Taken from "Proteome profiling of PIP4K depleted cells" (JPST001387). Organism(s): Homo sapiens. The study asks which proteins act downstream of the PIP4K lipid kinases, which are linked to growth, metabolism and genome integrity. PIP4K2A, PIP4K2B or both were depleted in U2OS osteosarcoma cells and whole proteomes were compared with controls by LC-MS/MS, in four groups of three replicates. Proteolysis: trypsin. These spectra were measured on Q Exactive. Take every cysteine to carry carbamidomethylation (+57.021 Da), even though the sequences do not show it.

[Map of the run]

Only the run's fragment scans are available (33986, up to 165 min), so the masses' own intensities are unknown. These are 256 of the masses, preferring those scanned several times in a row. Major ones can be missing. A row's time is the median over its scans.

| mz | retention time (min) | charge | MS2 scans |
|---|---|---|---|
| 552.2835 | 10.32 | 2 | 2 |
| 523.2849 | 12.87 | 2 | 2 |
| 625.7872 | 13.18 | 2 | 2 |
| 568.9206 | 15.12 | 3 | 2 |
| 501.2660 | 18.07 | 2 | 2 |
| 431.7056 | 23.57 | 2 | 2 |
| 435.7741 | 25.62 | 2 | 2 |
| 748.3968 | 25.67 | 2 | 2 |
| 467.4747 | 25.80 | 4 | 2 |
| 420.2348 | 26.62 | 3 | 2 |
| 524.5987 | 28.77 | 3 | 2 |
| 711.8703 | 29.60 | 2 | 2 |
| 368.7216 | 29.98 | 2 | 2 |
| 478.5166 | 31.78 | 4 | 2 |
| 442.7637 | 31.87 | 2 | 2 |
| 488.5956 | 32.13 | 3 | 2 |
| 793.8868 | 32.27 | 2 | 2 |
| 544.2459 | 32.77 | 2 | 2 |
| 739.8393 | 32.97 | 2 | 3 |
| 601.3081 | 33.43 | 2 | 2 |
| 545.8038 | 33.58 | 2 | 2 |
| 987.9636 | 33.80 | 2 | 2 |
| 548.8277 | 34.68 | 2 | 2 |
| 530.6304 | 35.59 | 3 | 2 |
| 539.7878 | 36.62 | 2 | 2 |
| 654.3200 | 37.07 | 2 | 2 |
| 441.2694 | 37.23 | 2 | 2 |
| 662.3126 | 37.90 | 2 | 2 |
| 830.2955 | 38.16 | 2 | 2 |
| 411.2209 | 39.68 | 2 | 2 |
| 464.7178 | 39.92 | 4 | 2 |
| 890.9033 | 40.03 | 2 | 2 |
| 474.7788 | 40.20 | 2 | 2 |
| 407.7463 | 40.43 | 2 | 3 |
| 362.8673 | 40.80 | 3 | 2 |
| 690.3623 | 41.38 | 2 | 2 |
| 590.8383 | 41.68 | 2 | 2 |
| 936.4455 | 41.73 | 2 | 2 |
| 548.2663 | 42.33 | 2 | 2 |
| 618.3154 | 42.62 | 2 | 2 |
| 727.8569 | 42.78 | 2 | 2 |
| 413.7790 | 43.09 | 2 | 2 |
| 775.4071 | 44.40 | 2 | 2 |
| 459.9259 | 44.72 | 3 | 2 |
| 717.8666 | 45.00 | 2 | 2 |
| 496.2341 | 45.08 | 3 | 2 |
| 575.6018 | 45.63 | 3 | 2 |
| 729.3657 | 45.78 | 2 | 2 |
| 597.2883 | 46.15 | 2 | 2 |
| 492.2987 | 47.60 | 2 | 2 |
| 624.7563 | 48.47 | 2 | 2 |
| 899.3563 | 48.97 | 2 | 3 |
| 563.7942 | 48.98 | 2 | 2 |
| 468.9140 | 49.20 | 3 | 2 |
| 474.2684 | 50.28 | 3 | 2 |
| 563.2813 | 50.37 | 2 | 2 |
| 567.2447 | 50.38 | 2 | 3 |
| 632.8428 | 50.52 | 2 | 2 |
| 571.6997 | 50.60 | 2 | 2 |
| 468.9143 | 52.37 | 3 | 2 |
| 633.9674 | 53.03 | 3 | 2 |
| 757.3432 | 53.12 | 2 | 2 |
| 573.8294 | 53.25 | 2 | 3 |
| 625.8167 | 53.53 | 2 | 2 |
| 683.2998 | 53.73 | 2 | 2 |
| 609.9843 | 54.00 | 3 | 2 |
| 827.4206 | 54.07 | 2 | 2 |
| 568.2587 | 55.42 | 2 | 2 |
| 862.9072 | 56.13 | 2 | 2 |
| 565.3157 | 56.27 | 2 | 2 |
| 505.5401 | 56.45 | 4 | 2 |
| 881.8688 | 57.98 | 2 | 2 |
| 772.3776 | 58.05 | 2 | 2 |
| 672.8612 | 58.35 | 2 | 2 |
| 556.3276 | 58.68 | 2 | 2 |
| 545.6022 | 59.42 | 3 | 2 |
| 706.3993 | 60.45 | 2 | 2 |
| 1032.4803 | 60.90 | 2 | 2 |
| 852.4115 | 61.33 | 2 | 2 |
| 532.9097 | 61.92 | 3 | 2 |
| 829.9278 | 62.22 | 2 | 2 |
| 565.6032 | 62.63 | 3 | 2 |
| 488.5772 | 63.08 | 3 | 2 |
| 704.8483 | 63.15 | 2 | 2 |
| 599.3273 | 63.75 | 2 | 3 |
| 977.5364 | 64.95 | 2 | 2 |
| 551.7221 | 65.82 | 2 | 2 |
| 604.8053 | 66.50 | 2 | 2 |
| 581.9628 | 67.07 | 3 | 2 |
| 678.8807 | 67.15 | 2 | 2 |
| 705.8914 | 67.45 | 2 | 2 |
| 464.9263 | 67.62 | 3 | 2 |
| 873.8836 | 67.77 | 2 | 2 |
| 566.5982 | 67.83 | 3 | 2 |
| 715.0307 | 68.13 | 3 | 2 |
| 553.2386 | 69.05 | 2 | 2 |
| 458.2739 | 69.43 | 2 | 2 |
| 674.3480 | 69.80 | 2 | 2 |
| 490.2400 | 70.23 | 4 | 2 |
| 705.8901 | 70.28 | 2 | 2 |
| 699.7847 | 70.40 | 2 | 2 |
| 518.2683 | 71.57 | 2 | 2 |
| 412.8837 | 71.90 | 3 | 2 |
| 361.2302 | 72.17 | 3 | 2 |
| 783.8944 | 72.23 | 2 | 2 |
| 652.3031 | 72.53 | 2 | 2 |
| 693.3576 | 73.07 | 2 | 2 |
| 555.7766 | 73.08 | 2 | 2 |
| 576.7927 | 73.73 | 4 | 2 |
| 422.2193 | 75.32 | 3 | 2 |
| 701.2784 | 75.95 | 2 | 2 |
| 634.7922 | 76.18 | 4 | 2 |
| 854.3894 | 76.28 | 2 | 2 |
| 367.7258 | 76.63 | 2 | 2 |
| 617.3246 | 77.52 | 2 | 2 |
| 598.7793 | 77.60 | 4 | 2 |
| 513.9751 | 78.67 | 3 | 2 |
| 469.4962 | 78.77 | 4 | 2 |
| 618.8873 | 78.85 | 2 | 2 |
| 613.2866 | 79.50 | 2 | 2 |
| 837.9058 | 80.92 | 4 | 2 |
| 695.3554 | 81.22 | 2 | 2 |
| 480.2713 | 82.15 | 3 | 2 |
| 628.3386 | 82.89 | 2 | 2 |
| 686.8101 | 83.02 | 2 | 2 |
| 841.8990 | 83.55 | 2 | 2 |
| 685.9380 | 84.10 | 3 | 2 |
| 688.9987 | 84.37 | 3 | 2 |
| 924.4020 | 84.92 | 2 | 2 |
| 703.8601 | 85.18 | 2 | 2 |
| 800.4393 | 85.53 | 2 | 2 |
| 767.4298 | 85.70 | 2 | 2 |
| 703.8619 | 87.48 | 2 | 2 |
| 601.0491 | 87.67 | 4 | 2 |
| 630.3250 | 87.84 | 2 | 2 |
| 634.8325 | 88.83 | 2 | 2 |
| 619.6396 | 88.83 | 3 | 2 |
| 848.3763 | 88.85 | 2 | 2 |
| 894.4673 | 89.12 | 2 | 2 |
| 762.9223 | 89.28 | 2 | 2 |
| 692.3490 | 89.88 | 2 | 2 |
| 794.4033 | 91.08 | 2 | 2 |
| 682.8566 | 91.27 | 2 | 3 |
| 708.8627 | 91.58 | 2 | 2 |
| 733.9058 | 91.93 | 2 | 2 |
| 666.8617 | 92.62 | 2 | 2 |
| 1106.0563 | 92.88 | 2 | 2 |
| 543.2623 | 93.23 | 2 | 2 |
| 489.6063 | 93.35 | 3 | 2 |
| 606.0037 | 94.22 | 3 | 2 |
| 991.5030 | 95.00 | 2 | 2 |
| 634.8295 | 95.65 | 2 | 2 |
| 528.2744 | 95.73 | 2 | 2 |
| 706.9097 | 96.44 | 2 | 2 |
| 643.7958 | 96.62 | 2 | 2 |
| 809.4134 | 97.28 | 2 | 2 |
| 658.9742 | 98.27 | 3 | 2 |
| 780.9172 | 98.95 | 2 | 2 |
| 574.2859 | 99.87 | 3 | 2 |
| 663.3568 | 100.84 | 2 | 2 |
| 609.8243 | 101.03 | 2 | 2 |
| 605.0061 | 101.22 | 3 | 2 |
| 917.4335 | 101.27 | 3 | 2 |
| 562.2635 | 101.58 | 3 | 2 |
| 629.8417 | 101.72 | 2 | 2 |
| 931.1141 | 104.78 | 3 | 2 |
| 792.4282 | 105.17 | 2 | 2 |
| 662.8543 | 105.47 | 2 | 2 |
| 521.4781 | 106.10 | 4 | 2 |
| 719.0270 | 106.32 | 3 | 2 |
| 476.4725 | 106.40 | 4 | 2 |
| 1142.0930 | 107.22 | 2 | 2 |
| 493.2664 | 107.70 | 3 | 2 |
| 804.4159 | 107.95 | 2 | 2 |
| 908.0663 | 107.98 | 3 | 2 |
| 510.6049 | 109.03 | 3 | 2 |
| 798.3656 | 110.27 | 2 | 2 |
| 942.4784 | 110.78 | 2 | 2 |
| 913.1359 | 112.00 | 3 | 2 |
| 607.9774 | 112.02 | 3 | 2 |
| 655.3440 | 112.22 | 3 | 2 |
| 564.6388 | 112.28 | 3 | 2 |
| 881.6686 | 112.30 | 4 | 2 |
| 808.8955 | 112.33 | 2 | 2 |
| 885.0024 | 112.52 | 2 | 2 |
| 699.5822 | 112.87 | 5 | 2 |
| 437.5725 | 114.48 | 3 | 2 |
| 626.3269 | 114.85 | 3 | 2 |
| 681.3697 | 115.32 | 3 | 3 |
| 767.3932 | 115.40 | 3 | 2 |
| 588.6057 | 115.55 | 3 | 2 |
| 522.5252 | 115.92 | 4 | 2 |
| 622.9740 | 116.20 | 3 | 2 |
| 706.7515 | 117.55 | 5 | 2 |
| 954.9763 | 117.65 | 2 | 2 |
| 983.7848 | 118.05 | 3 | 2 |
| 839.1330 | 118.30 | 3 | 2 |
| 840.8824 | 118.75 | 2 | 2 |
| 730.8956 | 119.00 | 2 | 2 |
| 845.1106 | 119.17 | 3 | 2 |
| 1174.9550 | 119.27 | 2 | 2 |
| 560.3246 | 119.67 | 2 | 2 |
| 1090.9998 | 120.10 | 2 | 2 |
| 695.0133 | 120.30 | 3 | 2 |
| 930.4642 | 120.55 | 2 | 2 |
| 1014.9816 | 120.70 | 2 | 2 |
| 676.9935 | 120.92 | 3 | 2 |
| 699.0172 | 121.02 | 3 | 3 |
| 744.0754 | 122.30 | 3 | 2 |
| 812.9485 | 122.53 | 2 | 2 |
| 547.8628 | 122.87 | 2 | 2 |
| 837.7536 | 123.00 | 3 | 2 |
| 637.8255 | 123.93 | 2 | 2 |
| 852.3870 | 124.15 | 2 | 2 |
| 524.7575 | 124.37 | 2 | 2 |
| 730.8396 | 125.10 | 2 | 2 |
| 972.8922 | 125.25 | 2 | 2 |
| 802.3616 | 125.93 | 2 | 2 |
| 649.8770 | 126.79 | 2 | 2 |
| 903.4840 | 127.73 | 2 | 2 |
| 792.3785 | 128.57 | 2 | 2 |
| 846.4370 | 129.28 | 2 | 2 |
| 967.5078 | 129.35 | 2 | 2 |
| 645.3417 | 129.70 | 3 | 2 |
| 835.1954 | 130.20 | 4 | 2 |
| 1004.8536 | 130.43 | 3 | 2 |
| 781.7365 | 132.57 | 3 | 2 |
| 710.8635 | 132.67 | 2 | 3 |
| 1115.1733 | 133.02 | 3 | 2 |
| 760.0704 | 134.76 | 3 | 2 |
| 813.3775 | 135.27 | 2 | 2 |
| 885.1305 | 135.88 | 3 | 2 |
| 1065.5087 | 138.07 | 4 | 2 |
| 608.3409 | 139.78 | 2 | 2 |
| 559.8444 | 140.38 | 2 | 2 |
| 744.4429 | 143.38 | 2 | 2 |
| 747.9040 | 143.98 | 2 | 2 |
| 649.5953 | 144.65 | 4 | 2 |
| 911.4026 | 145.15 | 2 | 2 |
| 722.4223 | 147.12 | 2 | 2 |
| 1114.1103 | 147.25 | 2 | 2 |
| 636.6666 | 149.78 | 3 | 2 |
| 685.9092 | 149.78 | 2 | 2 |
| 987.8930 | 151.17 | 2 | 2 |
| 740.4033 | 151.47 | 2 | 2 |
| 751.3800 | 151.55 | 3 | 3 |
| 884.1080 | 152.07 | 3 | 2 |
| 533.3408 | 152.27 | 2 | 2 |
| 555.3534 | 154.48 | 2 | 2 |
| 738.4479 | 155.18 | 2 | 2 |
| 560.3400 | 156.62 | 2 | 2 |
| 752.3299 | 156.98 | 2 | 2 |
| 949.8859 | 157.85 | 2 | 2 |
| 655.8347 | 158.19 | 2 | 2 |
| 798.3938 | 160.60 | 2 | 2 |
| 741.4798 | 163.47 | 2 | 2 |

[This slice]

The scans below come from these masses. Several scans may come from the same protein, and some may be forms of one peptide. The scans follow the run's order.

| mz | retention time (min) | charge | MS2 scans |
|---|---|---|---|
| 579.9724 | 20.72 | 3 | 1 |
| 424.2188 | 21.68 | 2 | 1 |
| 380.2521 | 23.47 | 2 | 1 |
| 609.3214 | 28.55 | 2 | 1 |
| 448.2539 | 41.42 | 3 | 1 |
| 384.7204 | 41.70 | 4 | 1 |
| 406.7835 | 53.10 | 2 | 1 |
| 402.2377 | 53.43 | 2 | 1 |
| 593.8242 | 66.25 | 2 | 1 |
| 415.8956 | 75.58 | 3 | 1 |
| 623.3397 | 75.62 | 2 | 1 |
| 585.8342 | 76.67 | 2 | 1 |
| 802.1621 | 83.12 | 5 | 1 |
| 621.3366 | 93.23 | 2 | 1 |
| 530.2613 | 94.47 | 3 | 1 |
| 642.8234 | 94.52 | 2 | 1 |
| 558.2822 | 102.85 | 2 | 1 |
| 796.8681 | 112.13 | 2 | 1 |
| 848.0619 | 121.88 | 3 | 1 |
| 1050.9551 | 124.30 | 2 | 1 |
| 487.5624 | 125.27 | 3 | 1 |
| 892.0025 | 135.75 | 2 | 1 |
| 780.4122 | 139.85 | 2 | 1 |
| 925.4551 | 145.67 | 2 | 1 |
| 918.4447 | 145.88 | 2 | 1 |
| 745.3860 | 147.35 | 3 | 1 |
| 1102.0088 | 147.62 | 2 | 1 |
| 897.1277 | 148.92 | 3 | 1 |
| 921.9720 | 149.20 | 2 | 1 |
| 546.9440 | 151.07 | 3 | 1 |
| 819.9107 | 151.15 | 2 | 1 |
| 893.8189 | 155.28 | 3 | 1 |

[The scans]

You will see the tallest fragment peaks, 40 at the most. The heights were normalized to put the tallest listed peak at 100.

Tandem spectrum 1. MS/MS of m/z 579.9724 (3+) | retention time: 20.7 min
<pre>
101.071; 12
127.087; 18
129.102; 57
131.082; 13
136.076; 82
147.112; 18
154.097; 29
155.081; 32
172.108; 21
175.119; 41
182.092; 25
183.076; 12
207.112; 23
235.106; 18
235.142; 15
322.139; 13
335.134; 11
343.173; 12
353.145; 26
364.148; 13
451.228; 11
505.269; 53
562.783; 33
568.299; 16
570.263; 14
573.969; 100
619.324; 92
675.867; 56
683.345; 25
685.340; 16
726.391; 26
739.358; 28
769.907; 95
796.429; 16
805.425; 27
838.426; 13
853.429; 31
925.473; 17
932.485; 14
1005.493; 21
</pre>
Rank 1: QASTLIDRPAPHFER [high, 99%]
What each peak is:
* 101.071 = a1
* 172.108 = a2
* 175.119 = y1
* 182.092 = b2-H2O
* 183.076 = b2-NH3
* 343.173 = y5(2+)
* 451.228 = y3
* 505.269 = y8(2+)
* 562.783 = y9(2+)
* 573.969 = parent-H2O(3+)
* 619.324 = y10(2+)
* 675.867 = y11(2+)
* 685.340 = y5
* 726.391 = y12(2+)
* 739.358 = y6-NH3
* 769.907 = y13(2+)
* 805.425 = y14(2+)
* 853.429 = y7
Probably mixed in: YAELLEEHR, 2+, precursor 580.29. Ions: b2 235.106, b3 364.148, y4 570.263, y5 683.345, y6 796.429, y7 925.473

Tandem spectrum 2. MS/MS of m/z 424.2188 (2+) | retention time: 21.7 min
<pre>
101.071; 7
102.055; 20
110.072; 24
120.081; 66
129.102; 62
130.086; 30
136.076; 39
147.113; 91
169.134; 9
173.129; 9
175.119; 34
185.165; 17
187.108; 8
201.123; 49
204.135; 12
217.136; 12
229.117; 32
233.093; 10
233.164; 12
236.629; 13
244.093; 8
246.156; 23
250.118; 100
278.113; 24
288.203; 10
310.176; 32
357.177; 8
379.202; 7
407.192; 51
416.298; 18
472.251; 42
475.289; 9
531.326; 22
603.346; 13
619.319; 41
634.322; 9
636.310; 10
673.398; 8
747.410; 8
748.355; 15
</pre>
Rank 1: VEFPEAR [high, 99%]
What each peak is:
* 102.055 = E immonium
* 120.081 = F immonium
* 175.119 = y1
* 201.123 = a2
* 229.117 = b2
* 236.629 = y4(2+)
* 246.156 = y2
* 472.251 = y4
* 619.319 = y5
* 748.355 = y6

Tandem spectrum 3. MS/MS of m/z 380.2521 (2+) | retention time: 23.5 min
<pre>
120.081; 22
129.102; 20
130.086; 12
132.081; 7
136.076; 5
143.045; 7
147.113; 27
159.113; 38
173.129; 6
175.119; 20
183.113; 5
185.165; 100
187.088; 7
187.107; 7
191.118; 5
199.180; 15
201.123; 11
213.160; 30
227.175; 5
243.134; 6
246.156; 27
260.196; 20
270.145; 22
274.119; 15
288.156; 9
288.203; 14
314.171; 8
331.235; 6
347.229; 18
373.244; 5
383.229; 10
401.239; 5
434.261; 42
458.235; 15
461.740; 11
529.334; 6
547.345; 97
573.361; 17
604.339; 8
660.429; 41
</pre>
Rank 1: VLISSLK [high, 98%]
What each peak is:
* 129.102 = y1-H2O
* 130.086 = y1-NH3
* 147.113 = y1
* 173.129 = int IS-CO
* 183.113 = int IS-H2O
* 185.165 = a2
* 199.180 = int LI-CO
* 201.123 = int IS
* 213.160 = b2
* 227.175 = int LI
* 260.196 = y2
* 270.145 = int ISS-H2O
* 288.156 = int ISS
* 347.229 = y3
* 401.239 = int LISS
* 434.261 = y4
* 529.334 = y5-H2O
* 547.345 = y5
* 660.429 = y6

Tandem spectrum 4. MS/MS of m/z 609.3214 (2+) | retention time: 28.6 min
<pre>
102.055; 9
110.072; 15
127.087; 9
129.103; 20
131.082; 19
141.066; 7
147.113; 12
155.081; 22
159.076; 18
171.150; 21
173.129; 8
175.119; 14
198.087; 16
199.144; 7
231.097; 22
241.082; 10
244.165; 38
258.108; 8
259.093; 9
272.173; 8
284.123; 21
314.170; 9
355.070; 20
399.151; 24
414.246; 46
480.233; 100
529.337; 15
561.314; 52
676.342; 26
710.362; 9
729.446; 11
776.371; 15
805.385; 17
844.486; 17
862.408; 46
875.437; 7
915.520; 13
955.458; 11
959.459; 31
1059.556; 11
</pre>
Rank 1: GTGSADSIATLPK [high, 99%]
What each peak is:
* 129.103 = y1-H2O
* 131.082 = a2
* 141.066 = b2-H2O
* 147.113 = y1
* 159.076 = b2
* 198.087 = b3-H2O
* 244.165 = y2
* 529.337 = y5
* 729.446 = y7
* 844.486 = y8
* 915.520 = y9
* 1059.556 = y11
Probably mixed in: EEPGEDFPAAR, 2+, precursor 609.28. Ions: y1 175.119, b2 259.093, y4 414.246, y5 561.314, y6 676.342, y7 805.385, y8 862.408, y9 959.459

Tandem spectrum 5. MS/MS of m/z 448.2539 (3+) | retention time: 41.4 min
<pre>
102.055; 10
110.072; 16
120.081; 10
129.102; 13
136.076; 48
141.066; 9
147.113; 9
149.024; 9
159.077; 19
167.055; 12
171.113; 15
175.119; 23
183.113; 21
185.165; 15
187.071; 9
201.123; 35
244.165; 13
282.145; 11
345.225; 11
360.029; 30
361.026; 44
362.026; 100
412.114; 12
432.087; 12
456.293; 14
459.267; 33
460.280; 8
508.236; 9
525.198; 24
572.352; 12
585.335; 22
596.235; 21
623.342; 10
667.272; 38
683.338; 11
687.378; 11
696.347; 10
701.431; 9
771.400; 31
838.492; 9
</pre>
Rank 1: RLSVEADINGLR [high, 99%]
What each peak is:
* 102.055 = E immonium
* 175.119 = y1
* 345.225 = y3
* 456.293 = b4
* 459.267 = y4
* 572.352 = y5
* 585.335 = b5
* 687.378 = y6
* 771.400 = b7

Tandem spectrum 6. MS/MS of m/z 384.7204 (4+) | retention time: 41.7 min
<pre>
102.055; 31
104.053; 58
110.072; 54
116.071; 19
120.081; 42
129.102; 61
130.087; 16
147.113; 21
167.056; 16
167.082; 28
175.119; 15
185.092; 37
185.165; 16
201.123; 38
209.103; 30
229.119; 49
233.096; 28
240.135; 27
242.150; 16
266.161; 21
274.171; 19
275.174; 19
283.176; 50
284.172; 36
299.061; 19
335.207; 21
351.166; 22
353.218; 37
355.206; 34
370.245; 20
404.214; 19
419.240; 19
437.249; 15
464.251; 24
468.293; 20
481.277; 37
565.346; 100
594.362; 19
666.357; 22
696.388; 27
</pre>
Rank 1: EKLQIVEMPLAHK [high, 99%]
What each peak is:
* 102.055 = a1
* 104.053 = M immonium
* 110.072 = H immonium
* 129.102 = y1-H2O
* 130.087 = y1-NH3
* 147.113 = y1
* 201.123 = int VE-CO
* 209.103 = int AH
* 229.119 = int VE
* 240.135 = b2-H2O
* 242.150 = int LQ
* 266.161 = y2-H2O
* 283.176 = y5(2+)
* 284.172 = y2
* 353.218 = b3-H2O
* 355.206 = y3
* 370.245 = int KLQ
* 404.214 = y7-H2O(2+)
* 419.240 = int PLAH
* 468.293 = y4
* 481.277 = b4-H2O
* 565.346 = y5
* 594.362 = b5-H2O
* 696.388 = y6

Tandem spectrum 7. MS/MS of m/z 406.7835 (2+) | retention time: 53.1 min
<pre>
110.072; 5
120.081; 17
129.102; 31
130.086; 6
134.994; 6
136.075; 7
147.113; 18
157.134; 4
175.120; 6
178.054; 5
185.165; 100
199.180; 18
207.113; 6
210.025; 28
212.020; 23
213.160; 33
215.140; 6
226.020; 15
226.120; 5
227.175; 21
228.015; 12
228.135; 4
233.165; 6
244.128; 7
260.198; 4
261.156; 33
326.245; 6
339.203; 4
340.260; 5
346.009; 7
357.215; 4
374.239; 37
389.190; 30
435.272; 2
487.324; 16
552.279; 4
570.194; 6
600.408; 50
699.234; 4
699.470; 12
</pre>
Rank 1: LVLILNK [high, 98%]
What each peak is:
* 129.102 = y1-H2O
* 130.086 = y1-NH3
* 147.113 = y1
* 185.165 = a2
* 199.180 = int LI-CO
* 213.160 = b2
* 227.175 = int LI
* 228.135 = int LN
* 244.128 = y2-NH3
* 261.156 = y2
* 326.245 = b3
* 340.260 = int LIL
* 357.215 = y3-NH3
* 374.239 = y3
* 487.324 = y4
* 600.408 = y5
* 699.470 = y6

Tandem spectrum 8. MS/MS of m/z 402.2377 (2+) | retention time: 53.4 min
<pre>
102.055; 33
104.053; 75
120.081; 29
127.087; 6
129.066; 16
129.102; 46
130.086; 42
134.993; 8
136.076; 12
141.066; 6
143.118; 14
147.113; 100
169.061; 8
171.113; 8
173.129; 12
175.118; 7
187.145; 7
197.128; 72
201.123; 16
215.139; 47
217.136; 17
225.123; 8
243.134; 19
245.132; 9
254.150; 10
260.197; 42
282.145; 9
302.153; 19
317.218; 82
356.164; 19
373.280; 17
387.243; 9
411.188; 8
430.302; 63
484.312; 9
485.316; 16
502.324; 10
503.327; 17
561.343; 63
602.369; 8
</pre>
Rank 1: EIMLGLK [high, 99%]
What each peak is:
* 102.055 = a1
* 104.053 = M immonium
* 129.102 = y1-H2O
* 130.086 = y1-NH3
* 143.118 = int LG-CO
* 147.113 = y1
* 171.113 = int LG
* 215.139 = a2
* 217.136 = int IM-CO
* 225.123 = b2-H2O
* 243.134 = b2
* 245.132 = int IM
* 260.197 = y2
* 302.153 = int MLG
* 317.218 = y3
* 356.164 = b3-H2O
* 430.302 = y4
* 561.343 = y5

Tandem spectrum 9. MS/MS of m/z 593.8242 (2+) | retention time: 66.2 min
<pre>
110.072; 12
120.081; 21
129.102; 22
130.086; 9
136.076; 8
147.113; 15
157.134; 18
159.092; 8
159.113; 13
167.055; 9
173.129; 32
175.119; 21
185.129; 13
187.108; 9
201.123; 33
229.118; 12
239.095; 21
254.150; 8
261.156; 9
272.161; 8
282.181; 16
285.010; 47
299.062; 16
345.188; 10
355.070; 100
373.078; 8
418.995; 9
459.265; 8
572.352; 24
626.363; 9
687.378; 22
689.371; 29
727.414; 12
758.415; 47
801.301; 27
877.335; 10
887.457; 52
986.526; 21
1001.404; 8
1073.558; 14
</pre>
Compared with scan 5, the neutral mass is about 156.11 Da lighter. Recurring here: that scan's y1, y4, y5 and y6.
Rank 1: LSVEADINGLR [high, 99%]
What each peak is:
* 173.129 = a2
* 175.119 = y1
* 201.123 = b2
* 282.181 = b3-H2O
* 459.265 = y4
* 572.352 = y5
* 687.378 = y6
* 758.415 = y7
* 887.457 = y8
* 986.526 = y9
* 1073.558 = y10

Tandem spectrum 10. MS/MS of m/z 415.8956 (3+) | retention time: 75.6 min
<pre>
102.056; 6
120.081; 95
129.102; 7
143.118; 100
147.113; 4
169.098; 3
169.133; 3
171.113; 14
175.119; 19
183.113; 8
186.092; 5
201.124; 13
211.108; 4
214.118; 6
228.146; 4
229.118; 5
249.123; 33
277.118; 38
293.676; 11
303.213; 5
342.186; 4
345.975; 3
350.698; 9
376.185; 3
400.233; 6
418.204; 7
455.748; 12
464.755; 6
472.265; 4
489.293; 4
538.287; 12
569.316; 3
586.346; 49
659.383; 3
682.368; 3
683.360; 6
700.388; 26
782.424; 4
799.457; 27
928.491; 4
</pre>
Rank 1: GLFEVNPWKR [high, 99%]
What each peak is:
* 102.056 = E immonium
* 120.081 = F immonium
* 143.118 = a2
* 171.113 = b2
* 175.119 = y1
* 201.124 = int EV-CO
* 211.108 = int EV-H2O
* 214.118 = int VN
* 229.118 = int EV
* 249.123 = int FE-CO
* 277.118 = int FE
* 293.676 = y4(2+)
* 303.213 = y2
* 342.186 = y5-NH3(2+)
* 350.698 = y5(2+)
* 376.185 = int FEV
* 400.233 = y6(2+)
* 455.748 = y7-H2O(2+)
* 464.755 = y7(2+)
* 472.265 = y3-NH3
* 489.293 = y3
* 538.287 = y8(2+)
* 569.316 = y4-NH3
* 586.346 = y4
* 683.360 = y5-NH3
* 700.388 = y5
* 782.424 = y6-NH3
* 799.457 = y6
* 928.491 = y7

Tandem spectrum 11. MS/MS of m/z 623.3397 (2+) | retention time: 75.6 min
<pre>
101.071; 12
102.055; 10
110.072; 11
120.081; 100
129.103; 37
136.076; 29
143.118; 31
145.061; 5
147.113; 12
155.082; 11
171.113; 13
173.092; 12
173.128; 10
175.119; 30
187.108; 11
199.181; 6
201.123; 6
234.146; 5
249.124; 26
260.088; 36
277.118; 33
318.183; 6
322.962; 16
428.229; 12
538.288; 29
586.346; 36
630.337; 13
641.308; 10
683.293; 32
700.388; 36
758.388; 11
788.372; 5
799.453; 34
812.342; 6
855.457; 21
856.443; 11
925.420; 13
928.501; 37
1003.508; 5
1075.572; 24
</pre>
Same neutral mass as scan 10, in a different charge state and at about the same time. The peaks in common include that scan's b2, y1, y4, y5, y6, y7 and y8(2+).
Rank 1: GLFEVNPWKR [high, 99%]
What each peak is:
* 102.055 = E immonium
* 120.081 = F immonium
* 143.118 = a2
* 171.113 = b2
* 175.119 = y1
* 249.124 = int FE-CO
* 277.118 = int FE
* 318.183 = b3
* 538.288 = y8(2+)
* 586.346 = y4
* 700.388 = y5
* 799.453 = y6
* 928.501 = y7
* 1075.572 = y8

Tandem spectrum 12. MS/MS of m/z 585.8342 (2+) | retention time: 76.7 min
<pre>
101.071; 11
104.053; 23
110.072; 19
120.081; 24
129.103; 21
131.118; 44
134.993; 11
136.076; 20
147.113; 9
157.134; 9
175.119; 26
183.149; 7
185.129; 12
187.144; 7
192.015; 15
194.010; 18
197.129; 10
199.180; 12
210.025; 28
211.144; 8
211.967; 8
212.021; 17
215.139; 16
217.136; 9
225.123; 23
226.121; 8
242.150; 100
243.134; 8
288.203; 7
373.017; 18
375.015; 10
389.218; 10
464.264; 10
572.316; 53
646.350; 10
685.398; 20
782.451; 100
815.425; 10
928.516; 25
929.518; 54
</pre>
Rank 1: LQFPLPTAQR [high, 99%]
What each peak is:
* 101.071 = Q immonium
* 120.081 = F immonium
* 175.119 = y1
* 183.149 = int PL-CO
* 211.144 = int PL
* 225.123 = b2-NH3
* 242.150 = b2
* 389.218 = b3
* 572.316 = y5
* 685.398 = y6
* 782.451 = y7
* 929.518 = y8

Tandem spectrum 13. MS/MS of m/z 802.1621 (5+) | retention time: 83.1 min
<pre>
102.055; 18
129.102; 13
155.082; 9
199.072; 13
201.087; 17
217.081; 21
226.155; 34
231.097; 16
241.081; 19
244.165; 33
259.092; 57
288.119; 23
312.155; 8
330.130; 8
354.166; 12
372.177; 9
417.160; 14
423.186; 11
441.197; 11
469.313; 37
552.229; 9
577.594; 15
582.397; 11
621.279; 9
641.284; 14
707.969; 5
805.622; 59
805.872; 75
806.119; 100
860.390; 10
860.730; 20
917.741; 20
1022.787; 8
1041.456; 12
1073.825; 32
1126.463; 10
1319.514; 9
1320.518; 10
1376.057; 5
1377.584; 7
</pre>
Rank 1: EEISEAEPGGGSLGDGRPPEESAHEMMEEEEEIPKPK [fairly high, 90%]
What each peak is:
* 102.055 = a1
* 129.102 = y1-H2O
* 226.155 = y2-H2O
* 231.097 = a2
* 241.081 = b2-H2O
* 244.165 = y2
* 259.092 = b2
* 288.119 = int SEA
* 330.130 = int EAE
* 354.166 = b3-H2O
* 372.177 = b3
* 417.160 = int SEAE
* 441.197 = b4-H2O
* 469.313 = y4
* 582.397 = y5
* 641.284 = b6-H2O
* 860.390 = y22(3+)
* 860.730 = y22(3+) iso1
* 917.741 = y24(3+)
* 1041.456 = y29(3+)
* 1073.825 = y30(3+)

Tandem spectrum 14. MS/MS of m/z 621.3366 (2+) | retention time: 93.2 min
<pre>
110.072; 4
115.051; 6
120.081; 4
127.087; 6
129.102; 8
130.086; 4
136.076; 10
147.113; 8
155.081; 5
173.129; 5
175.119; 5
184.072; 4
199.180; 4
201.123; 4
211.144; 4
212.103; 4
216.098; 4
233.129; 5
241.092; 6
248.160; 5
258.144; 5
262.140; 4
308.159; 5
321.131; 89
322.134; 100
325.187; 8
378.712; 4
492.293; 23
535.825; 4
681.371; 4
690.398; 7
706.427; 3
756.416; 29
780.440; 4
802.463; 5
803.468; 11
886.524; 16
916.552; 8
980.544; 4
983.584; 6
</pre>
Rank 1: LGSLDPGWLQR [low, 60%]; anything else [low, 40%]
What each peak is:
* 175.119 = y1
* 258.144 = b3
* 378.712 = y6(2+)
* 756.416 = y6

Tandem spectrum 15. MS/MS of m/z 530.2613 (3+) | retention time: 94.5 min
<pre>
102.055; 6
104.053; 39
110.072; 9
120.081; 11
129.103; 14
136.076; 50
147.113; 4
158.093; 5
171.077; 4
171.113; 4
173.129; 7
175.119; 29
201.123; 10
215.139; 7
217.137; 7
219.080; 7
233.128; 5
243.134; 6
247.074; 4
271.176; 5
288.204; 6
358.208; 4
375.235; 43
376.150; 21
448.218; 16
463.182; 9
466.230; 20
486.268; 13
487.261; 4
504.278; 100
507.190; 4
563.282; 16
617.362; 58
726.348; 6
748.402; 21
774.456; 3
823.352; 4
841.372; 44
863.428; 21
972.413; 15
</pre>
Rank 1: KSYSPYDMLESIR [high, 99%]
What each peak is:
* 102.055 = E immonium
* 104.053 = M immonium
* 136.076 = Y immonium
* 158.093 = y1-NH3
* 173.129 = int SI-CO
* 175.119 = y1
* 201.123 = int SI
* 215.139 = int LE-CO
* 219.080 = int DM-CO
* 243.134 = int LE
* 247.074 = int DM
* 271.176 = y2-NH3
* 288.204 = y2
* 358.208 = y3-NH3
* 375.235 = y3
* 376.150 = int PYD
* 448.218 = b4-H2O
* 463.182 = int SPYD
* 466.230 = b4
* 486.268 = y4-H2O
* 504.278 = y4
* 507.190 = int PYDM
* 563.282 = b5
* 617.362 = y5
* 726.348 = b6
* 748.402 = y6
* 841.372 = b7
* 863.428 = y7
* 972.413 = b8

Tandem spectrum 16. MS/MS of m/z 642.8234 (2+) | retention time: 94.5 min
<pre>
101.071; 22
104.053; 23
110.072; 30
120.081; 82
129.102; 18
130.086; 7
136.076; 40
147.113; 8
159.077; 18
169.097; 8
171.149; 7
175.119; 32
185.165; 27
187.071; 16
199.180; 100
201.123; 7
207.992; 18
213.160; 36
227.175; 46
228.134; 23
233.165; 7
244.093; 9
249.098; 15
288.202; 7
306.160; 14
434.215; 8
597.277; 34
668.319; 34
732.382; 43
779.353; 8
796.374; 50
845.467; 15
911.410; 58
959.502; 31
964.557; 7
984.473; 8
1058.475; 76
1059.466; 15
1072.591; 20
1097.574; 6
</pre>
Rank 1: LLFDQAYQMR [high, 99%]
What each peak is:
* 101.071 = Q immonium
* 104.053 = M immonium
* 120.081 = F immonium
* 136.076 = Y immonium
* 175.119 = y1
* 199.180 = a2
* 227.175 = b2
* 244.093 = int DQ
* 306.160 = y2
* 434.215 = y3
* 597.277 = y4
* 668.319 = y5
* 779.353 = y6-NH3
* 796.374 = y6
* 911.410 = y7
* 1058.475 = y8

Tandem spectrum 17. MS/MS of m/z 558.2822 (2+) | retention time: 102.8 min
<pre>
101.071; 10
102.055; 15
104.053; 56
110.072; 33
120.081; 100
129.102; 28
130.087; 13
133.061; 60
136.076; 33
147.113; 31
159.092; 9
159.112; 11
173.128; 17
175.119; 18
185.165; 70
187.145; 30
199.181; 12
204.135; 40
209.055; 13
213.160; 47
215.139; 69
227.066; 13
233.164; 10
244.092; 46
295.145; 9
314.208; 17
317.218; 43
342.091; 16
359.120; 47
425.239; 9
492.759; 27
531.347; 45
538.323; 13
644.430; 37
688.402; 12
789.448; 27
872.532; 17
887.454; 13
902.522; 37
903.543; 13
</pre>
Rank 1: no reliable match

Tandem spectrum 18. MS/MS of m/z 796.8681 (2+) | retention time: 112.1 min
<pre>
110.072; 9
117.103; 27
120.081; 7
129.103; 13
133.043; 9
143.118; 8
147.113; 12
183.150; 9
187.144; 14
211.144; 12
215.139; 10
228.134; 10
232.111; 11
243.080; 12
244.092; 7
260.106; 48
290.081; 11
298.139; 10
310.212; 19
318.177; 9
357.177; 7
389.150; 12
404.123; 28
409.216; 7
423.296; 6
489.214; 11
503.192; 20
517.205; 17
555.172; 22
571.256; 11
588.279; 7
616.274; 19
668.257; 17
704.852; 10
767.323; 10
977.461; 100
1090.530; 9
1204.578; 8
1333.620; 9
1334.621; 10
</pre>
Rank 1: not identified

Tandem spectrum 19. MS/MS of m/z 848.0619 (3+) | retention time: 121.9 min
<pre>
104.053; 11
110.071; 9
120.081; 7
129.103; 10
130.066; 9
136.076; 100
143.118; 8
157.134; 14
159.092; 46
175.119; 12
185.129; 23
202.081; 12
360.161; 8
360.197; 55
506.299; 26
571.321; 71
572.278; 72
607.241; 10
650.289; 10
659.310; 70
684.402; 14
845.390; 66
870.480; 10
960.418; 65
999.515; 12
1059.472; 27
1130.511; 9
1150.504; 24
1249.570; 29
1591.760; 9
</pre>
Rank 1: LAMDLPGHADEVYAVDWSPDGQR [high, 99%]
What each peak is:
* 104.053 = M immonium
* 110.071 = H immonium
* 136.076 = Y immonium
* 157.134 = a2
* 159.092 = W immonium
* 175.119 = y1
* 185.129 = b2
* 360.161 = int MDL
* 360.197 = y3
* 572.278 = y5
* 659.310 = y6
* 845.390 = y7
* 960.418 = y8
* 1059.472 = y9
* 1130.511 = y10
* 1150.504 = b11
* 1249.570 = b12

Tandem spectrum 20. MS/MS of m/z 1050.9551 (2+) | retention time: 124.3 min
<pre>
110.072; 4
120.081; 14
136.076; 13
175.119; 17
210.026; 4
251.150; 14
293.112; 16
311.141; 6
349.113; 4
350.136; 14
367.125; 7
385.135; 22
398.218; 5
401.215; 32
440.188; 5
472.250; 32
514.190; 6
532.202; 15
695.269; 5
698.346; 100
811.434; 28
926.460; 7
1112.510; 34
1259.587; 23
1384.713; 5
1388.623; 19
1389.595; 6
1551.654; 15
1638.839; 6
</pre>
Rank 1: EDGTFYEFGEDIPEAPER [high, 99%]
What each peak is:
* 120.081 = F immonium
* 136.076 = Y immonium
* 175.119 = y1
* 293.112 = int YE
* 311.141 = int FY
* 385.135 = b4-H2O
* 401.215 = y3
* 472.250 = y4
* 532.202 = b5-H2O
* 695.269 = b6-H2O
* 698.346 = y6
* 811.434 = y7
* 926.460 = y8
* 1112.510 = y10
* 1259.587 = y11
* 1388.623 = y12

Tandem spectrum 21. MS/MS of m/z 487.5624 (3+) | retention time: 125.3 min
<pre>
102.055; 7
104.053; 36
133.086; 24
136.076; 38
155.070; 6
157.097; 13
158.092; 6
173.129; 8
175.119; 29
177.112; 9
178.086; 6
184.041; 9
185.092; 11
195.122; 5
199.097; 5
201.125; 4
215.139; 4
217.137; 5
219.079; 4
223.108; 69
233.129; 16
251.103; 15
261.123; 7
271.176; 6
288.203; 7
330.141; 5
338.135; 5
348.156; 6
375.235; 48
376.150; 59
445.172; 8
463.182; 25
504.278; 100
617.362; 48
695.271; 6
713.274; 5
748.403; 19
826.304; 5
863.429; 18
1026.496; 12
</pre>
Compared with scan 15, this peptide measures about 128.10 Da lighter. Shared peaks include scan 15's y1, y2, y3, y4, y5, y6 and y7. Moved by the same mass: scan 15's b4 to 338.135 (b3 here), b7 to 713.274 (b6 here).
Rank 1: SYSPYDMLESIR [high, 99%]
What each peak is:
* 102.055 = E immonium
* 104.053 = M immonium
* 136.076 = Y immonium
* 157.097 = int SP-CO
* 158.092 = y1-NH3
* 173.129 = int SI-CO
* 175.119 = y1
* 185.092 = int SP
* 201.125 = int SI
* 223.108 = a2
* 233.129 = int PY-CO
* 251.103 = b2
* 261.123 = int PY
* 271.176 = y2-NH3
* 288.203 = y2
* 338.135 = b3
* 348.156 = int YSP
* 375.235 = y3
* 376.150 = int PYD
* 463.182 = int SPYD
* 504.278 = y4
* 617.362 = y5
* 695.271 = b6-H2O
* 713.274 = b6
* 748.403 = y6
* 826.304 = b7-H2O
* 863.429 = y7
* 1026.496 = y8

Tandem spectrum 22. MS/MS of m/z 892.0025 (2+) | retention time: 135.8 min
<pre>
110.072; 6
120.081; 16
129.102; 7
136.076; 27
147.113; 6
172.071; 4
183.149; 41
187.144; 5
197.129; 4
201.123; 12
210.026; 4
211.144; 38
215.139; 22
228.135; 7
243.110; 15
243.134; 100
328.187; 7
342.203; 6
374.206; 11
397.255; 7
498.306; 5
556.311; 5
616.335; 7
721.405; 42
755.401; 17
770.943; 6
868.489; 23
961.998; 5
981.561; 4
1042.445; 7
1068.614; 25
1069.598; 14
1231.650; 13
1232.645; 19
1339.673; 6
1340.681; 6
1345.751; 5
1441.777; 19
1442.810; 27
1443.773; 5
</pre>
Rank 1: IEVPLYSLLEQTHLK [high, 99%]
What each peak is:
* 110.072 = H immonium
* 129.102 = y1-H2O
* 136.076 = Y immonium
* 147.113 = y1
* 183.149 = int PL-CO
* 197.129 = int VP
* 201.123 = int SL
* 211.144 = int PL
* 215.139 = a2
* 243.134 = b2
* 342.203 = b3
* 374.206 = int PLY
* 397.255 = y3
* 498.306 = y4
* 616.335 = y10(2+)
* 721.405 = y12(2+)
* 755.401 = y6
* 770.943 = y13(2+)
* 868.489 = y7
* 981.561 = y8
* 1068.614 = y9
* 1231.650 = y10
* 1232.645 = y10 iso1
* 1441.777 = y12

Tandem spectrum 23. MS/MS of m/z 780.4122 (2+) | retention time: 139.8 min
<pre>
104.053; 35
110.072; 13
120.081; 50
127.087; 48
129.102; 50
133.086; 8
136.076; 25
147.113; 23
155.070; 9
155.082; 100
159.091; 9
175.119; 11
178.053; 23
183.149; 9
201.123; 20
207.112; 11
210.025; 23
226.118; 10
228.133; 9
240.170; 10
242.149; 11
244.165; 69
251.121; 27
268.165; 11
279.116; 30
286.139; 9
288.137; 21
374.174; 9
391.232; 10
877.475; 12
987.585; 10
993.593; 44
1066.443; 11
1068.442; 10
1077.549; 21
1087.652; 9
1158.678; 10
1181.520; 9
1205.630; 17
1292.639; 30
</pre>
Rank 1: GPLSQEALMELFPK [high, 99%]
What each peak is:
* 104.053 = M immonium
* 120.081 = F immonium
* 127.087 = a2
* 129.102 = y1-H2O
* 147.113 = y1
* 155.082 = b2
* 201.123 = int LS
* 240.170 = a3
* 244.165 = y2
* 268.165 = b3
* 374.174 = int LME
* 391.232 = y3
* 877.475 = y7
* 1077.549 = y9
* 1205.630 = y10
* 1292.639 = y11

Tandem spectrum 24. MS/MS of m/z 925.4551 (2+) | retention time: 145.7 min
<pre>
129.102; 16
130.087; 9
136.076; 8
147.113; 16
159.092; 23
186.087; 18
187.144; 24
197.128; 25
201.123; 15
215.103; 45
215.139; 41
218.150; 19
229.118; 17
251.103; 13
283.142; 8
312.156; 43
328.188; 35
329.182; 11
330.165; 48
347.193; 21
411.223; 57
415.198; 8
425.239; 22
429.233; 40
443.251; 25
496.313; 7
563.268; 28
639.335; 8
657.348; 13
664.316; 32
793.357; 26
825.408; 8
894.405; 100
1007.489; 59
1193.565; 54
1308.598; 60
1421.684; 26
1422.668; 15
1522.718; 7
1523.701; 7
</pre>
Rank 1: VDLTLDWLTETSEEAK [high, 99%]
What each peak is:
* 129.102 = y1-H2O
* 130.087 = y1-NH3
* 147.113 = y1
* 159.092 = W immonium
* 187.144 = int LT-CO
* 197.128 = int LT-H2O
* 201.123 = y2-NH3
* 215.103 = b2
* 215.139 = int LT
* 218.150 = y2
* 229.118 = int DL
* 328.188 = b3
* 329.182 = y3-H2O
* 330.165 = y3-NH3
* 347.193 = y3
* 411.223 = b4-H2O
* 415.198 = int LDW
* 429.233 = b4
* 443.251 = int DLTL
* 563.268 = y5
* 639.335 = b6-H2O
* 657.348 = b6
* 664.316 = y6
* 793.357 = y7
* 825.408 = b7-H2O
* 894.405 = y8
* 1007.489 = y9
* 1193.565 = y10
* 1308.598 = y11
* 1421.684 = y12
* 1522.718 = y13

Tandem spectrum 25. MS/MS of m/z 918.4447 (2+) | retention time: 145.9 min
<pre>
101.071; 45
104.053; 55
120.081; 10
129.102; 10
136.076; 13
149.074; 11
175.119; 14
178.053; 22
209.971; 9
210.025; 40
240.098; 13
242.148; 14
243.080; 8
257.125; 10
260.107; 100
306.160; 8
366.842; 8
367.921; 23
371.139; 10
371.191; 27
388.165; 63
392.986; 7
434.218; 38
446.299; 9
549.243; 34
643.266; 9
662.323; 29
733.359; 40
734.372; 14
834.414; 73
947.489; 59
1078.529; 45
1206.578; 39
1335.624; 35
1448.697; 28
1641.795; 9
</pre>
Rank 1: MQQLEQMLTALDQMR [high, 99%]
What each peak is:
* 101.071 = Q immonium
* 104.053 = M immonium
* 175.119 = y1
* 242.148 = int QL
* 243.080 = b2-NH3
* 257.125 = int QQ
* 260.107 = b2
* 306.160 = y2
* 371.139 = b3-NH3
* 371.191 = int QLE
* 388.165 = b3
* 434.218 = y3
* 549.243 = y4
* 662.323 = y5
* 733.359 = y6
* 834.414 = y7
* 947.489 = y8
* 1078.529 = y9
* 1206.578 = y10
* 1335.624 = y11
* 1448.697 = y12

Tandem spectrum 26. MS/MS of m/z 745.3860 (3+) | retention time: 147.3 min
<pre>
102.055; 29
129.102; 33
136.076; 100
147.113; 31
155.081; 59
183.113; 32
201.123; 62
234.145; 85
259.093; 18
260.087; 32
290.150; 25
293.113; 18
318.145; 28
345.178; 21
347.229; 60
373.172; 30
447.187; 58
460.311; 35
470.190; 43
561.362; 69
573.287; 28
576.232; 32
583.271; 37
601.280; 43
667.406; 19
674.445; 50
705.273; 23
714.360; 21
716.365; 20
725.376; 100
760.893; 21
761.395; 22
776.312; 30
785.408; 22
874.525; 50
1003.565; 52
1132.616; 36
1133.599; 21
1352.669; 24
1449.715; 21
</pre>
Rank 1: EVSDGIIAPGYEEEALTILSK [high, 99%]
What each peak is:
* 102.055 = a1
* 129.102 = y1-H2O
* 136.076 = Y immonium
* 147.113 = y1
* 155.081 = int PG
* 201.123 = a2
* 234.145 = y2
* 259.093 = int EE
* 260.087 = int SDG
* 293.113 = int YE
* 318.145 = int PGY
* 347.229 = y3
* 373.172 = int SDGI
* 447.187 = int PGYE
* 460.311 = y4
* 470.190 = b5-H2O
* 561.362 = y5
* 573.287 = a6
* 576.232 = int PGYEE
* 583.271 = b6-H2O
* 601.280 = b6
* 674.445 = y6
* 705.273 = int PGYEEE
* 714.360 = b7
* 716.365 = y13-H2O(2+)
* 725.376 = y13(2+)
* 760.893 = y14(2+)
* 761.395 = y14(2+) iso1
* 785.408 = b8
* 874.525 = y8
* 1003.565 = y9
* 1132.616 = y10

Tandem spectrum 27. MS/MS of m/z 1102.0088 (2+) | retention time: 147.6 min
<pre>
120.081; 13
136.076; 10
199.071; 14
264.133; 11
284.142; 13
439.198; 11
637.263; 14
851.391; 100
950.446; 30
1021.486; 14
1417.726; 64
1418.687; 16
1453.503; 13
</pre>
Rank 1: QYFSEMPWLAVPYTDEAR [fairly high, 90%]
What each peak is:
* 120.081 = F immonium
* 136.076 = Y immonium
* 264.133 = a2
* 284.142 = int PW
* 439.198 = b3
* 637.263 = b5-H2O
* 851.391 = y7
* 950.446 = y8
* 1021.486 = y9
* 1417.726 = y12

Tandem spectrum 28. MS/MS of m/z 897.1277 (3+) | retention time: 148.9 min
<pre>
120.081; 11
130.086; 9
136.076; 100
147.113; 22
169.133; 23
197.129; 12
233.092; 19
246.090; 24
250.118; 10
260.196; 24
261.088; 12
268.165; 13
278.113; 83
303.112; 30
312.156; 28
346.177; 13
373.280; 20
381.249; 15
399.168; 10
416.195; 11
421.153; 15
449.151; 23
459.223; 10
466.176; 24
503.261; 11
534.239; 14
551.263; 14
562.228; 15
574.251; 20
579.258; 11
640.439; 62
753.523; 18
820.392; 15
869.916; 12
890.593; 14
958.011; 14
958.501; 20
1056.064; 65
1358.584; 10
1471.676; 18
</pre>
Rank 1: YNMGLPVDFDQYNELHLPAVILK [fairly high, 90%]
What each peak is:
* 120.081 = F immonium
* 130.086 = y1-NH3
* 136.076 = Y immonium
* 147.113 = y1
* 169.133 = int PV-CO
* 197.129 = int PV
* 246.090 = int NM
* 250.118 = a2
* 260.196 = y2
* 261.088 = b2-NH3
* 268.165 = int GLP
* 278.113 = b2
* 303.112 = int NMG
* 312.156 = int PVD
* 373.280 = y3
* 381.249 = int LPAV
* 416.195 = int NMGL
* 449.151 = b4-NH3
* 459.223 = int PVDF
* 466.176 = b4
* 551.263 = a5
* 562.228 = b5-NH3
* 574.251 = int PVDFD
* 579.258 = b5
* 640.439 = y6
* 753.523 = y7
* 1056.064 = y18(2+)

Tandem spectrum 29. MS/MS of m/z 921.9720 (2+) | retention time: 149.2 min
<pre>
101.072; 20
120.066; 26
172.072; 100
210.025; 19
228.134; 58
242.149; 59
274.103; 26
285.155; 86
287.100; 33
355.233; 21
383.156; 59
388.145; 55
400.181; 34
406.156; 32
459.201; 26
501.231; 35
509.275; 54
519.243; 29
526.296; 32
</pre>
Rank 1: GNLQLLQNCLAVLNGDT [fairly high, 90%]
What each peak is:
* 101.072 = Q immonium
* 120.066 = y1
* 172.072 = b2
* 228.134 = int NL
* 242.149 = int LQ
* 274.103 = y3-H2O
* 285.155 = b3
* 287.100 = int NGD
* 355.233 = int LQL
* 388.145 = y4-H2O
* 400.181 = int LNGD
* 406.156 = y4
* 459.201 = int NCLA
* 501.231 = y5-H2O
* 509.275 = b5-NH3
* 519.243 = y5
* 526.296 = b5

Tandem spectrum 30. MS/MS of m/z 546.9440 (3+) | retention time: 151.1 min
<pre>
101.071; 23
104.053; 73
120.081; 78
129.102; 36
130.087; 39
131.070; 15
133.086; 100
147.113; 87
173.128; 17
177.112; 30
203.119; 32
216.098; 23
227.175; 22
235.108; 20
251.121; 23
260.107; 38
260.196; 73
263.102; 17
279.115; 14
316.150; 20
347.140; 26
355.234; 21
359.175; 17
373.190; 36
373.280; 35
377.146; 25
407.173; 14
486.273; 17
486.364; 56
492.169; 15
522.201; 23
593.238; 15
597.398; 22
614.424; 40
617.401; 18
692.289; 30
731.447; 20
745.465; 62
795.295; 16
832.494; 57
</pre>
Rank 1: FMQDASDVMQLLLK [high, 99%]
What each peak is:
* 101.071 = Q immonium
* 104.053 = M immonium
* 120.081 = F immonium
* 129.102 = y1-H2O
* 130.087 = y1-NH3
* 147.113 = y1
* 227.175 = int LL
* 251.121 = a2
* 260.107 = int MQ
* 260.196 = y2
* 279.115 = b2
* 355.234 = int QLL
* 359.175 = int VMQ
* 373.190 = int MQL
* 373.280 = y3
* 407.173 = b3
* 486.273 = int MQLL
* 486.364 = y4
* 522.201 = b4
* 593.238 = b5
* 597.398 = y5-NH3
* 614.424 = y5
* 745.465 = y6
* 795.295 = b7

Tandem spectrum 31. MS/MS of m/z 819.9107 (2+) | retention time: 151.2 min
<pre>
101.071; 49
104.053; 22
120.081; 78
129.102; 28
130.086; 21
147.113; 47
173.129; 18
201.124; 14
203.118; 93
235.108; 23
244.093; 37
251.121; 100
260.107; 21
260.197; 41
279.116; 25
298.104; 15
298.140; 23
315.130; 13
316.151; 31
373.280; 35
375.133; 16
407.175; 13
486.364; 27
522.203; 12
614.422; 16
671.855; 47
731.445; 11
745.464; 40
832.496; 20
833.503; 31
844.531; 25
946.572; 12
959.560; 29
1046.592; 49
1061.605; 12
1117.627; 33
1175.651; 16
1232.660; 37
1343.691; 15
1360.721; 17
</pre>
Same neutral mass as scan 30, at another charge and at about the same time. Shared peaks include that scan's b3, b4, y1, y2, y3, y4, y5 and y6.
Rank 1: FMQDASDVMQLLLK [fairly high, 90%]
What each peak is:
* 101.071 = Q immonium
* 104.053 = M immonium
* 120.081 = F immonium
* 129.102 = y1-H2O
* 130.086 = y1-NH3
* 147.113 = y1
* 244.093 = int QD
* 251.121 = a2
* 260.107 = int MQ
* 260.197 = y2
* 279.116 = b2
* 315.130 = int QDA
* 373.280 = y3
* 375.133 = int MQD
* 407.175 = b3
* 486.364 = y4
* 522.203 = b4
* 614.422 = y5
* 671.855 = y12-H2O(2+)
* 745.464 = y6
* 844.531 = y7
* 959.560 = y8
* 1046.592 = y9
* 1117.627 = y10
* 1232.660 = y11
* 1343.691 = y12-NH3
* 1360.721 = y12

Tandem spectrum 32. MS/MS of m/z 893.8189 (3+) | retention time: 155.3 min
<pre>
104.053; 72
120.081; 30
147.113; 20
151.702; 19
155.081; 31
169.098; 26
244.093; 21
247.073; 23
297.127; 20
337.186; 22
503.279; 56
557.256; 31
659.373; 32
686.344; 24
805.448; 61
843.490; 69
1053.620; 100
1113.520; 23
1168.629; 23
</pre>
Rank 1: ESLDQIIVATPGLSSDPIALGVLQDK [fairly high, 90%]
What each peak is:
* 147.113 = y1
* 155.081 = int PG
* 244.093 = int DQ
* 503.279 = y4
* 557.256 = int PGLSSD
* 659.373 = y6
* 686.344 = b6
* 805.448 = y16(2+)
* 843.490 = y8
* 1053.620 = y10

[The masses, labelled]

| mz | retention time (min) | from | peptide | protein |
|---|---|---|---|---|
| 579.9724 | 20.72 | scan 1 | QASTLIDRPAPHFER | EPB41L2 |
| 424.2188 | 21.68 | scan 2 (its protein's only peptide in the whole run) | VEFPEAR | KCTD13 (or a close relative) (rests on one peptide) |
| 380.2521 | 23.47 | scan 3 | VLISSLK | CPSF7 (or a close relative) |
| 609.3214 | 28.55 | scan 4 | GTGSADSIATLPK | ERCC6L |
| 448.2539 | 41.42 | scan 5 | RLSVEADINGLR | KRT17 (or a close relative), a contaminant |
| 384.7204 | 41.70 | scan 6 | EKLQIVEMPLAHK | SERPINH1 |
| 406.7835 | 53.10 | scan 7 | LVLILNK | GNL3 (or a close relative) |
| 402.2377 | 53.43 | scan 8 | EIMLGLK | GFPT1 |
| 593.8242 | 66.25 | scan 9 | LSVEADINGLR | KRT17 (or a close relative), a contaminant |
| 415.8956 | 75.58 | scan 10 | GLFEVNPWKR | APMAP |
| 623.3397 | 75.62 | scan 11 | GLFEVNPWKR | APMAP |
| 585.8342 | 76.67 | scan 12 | LQFPLPTAQR | GALK1 |
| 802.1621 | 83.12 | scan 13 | EEISEAEPGGGSLGDGRPPEESAHEMMEEEEEIPKPK | GSPT1 |
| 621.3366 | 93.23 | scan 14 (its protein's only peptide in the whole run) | LGSLDPGWLQR (uncertain) | RECQL4, if the peptide is right (rests on one peptide) |
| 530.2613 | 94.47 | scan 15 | KSYSPYDMLESIR | ANXA2 (or a close relative) |
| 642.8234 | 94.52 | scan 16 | LLFDQAYQMR | ATAD2 |
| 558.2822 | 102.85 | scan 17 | unlabelled | - |
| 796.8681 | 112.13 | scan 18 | unlabelled | - |
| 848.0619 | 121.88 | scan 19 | LAMDLPGHADEVYAVDWSPDGQR | NLE1 |
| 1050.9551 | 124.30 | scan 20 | EDGTFYEFGEDIPEAPER | NARS1 |
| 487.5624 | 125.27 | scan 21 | SYSPYDMLESIR | ANXA2 (or a close relative) |
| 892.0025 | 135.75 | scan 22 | IEVPLYSLLEQTHLK | HSPH1 |
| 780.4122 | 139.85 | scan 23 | GPLSQEALMELFPK | UTP20 |
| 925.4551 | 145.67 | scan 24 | VDLTLDWLTETSEEAK | NASP |
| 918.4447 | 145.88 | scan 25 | MQQLEQMLTALDQMR | STAT3 |
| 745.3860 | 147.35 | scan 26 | EVSDGIIAPGYEEEALTILSK | ATIC |
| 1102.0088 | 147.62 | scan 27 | QYFSEMPWLAVPYTDEAR | NXN |
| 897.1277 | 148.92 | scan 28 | YNMGLPVDFDQYNELHLPAVILK | ARHGAP1 |
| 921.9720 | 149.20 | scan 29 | GNLQLLQNCLAVLNGDT | SNX6 |
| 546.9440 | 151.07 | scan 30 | FMQDASDVMQLLLK | IPO5 |
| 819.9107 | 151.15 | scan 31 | FMQDASDVMQLLLK | IPO5 |
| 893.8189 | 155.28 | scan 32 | ESLDQIIVATPGLSSDPIALGVLQDK | UBL7 |

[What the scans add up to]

- Scans 5 and 9: 2 peptides of Keratin, type I cytoskeletal 17 (KRT17, Q04695), a common contaminant. These scans cover residues 180-191 of its 432 residues.
- Scans 15 and 21: 2 peptides of Annexin A2 (ANXA2, P07355). These scans cover residues 233-245 of its 339 residues. Each could also come from a close relative.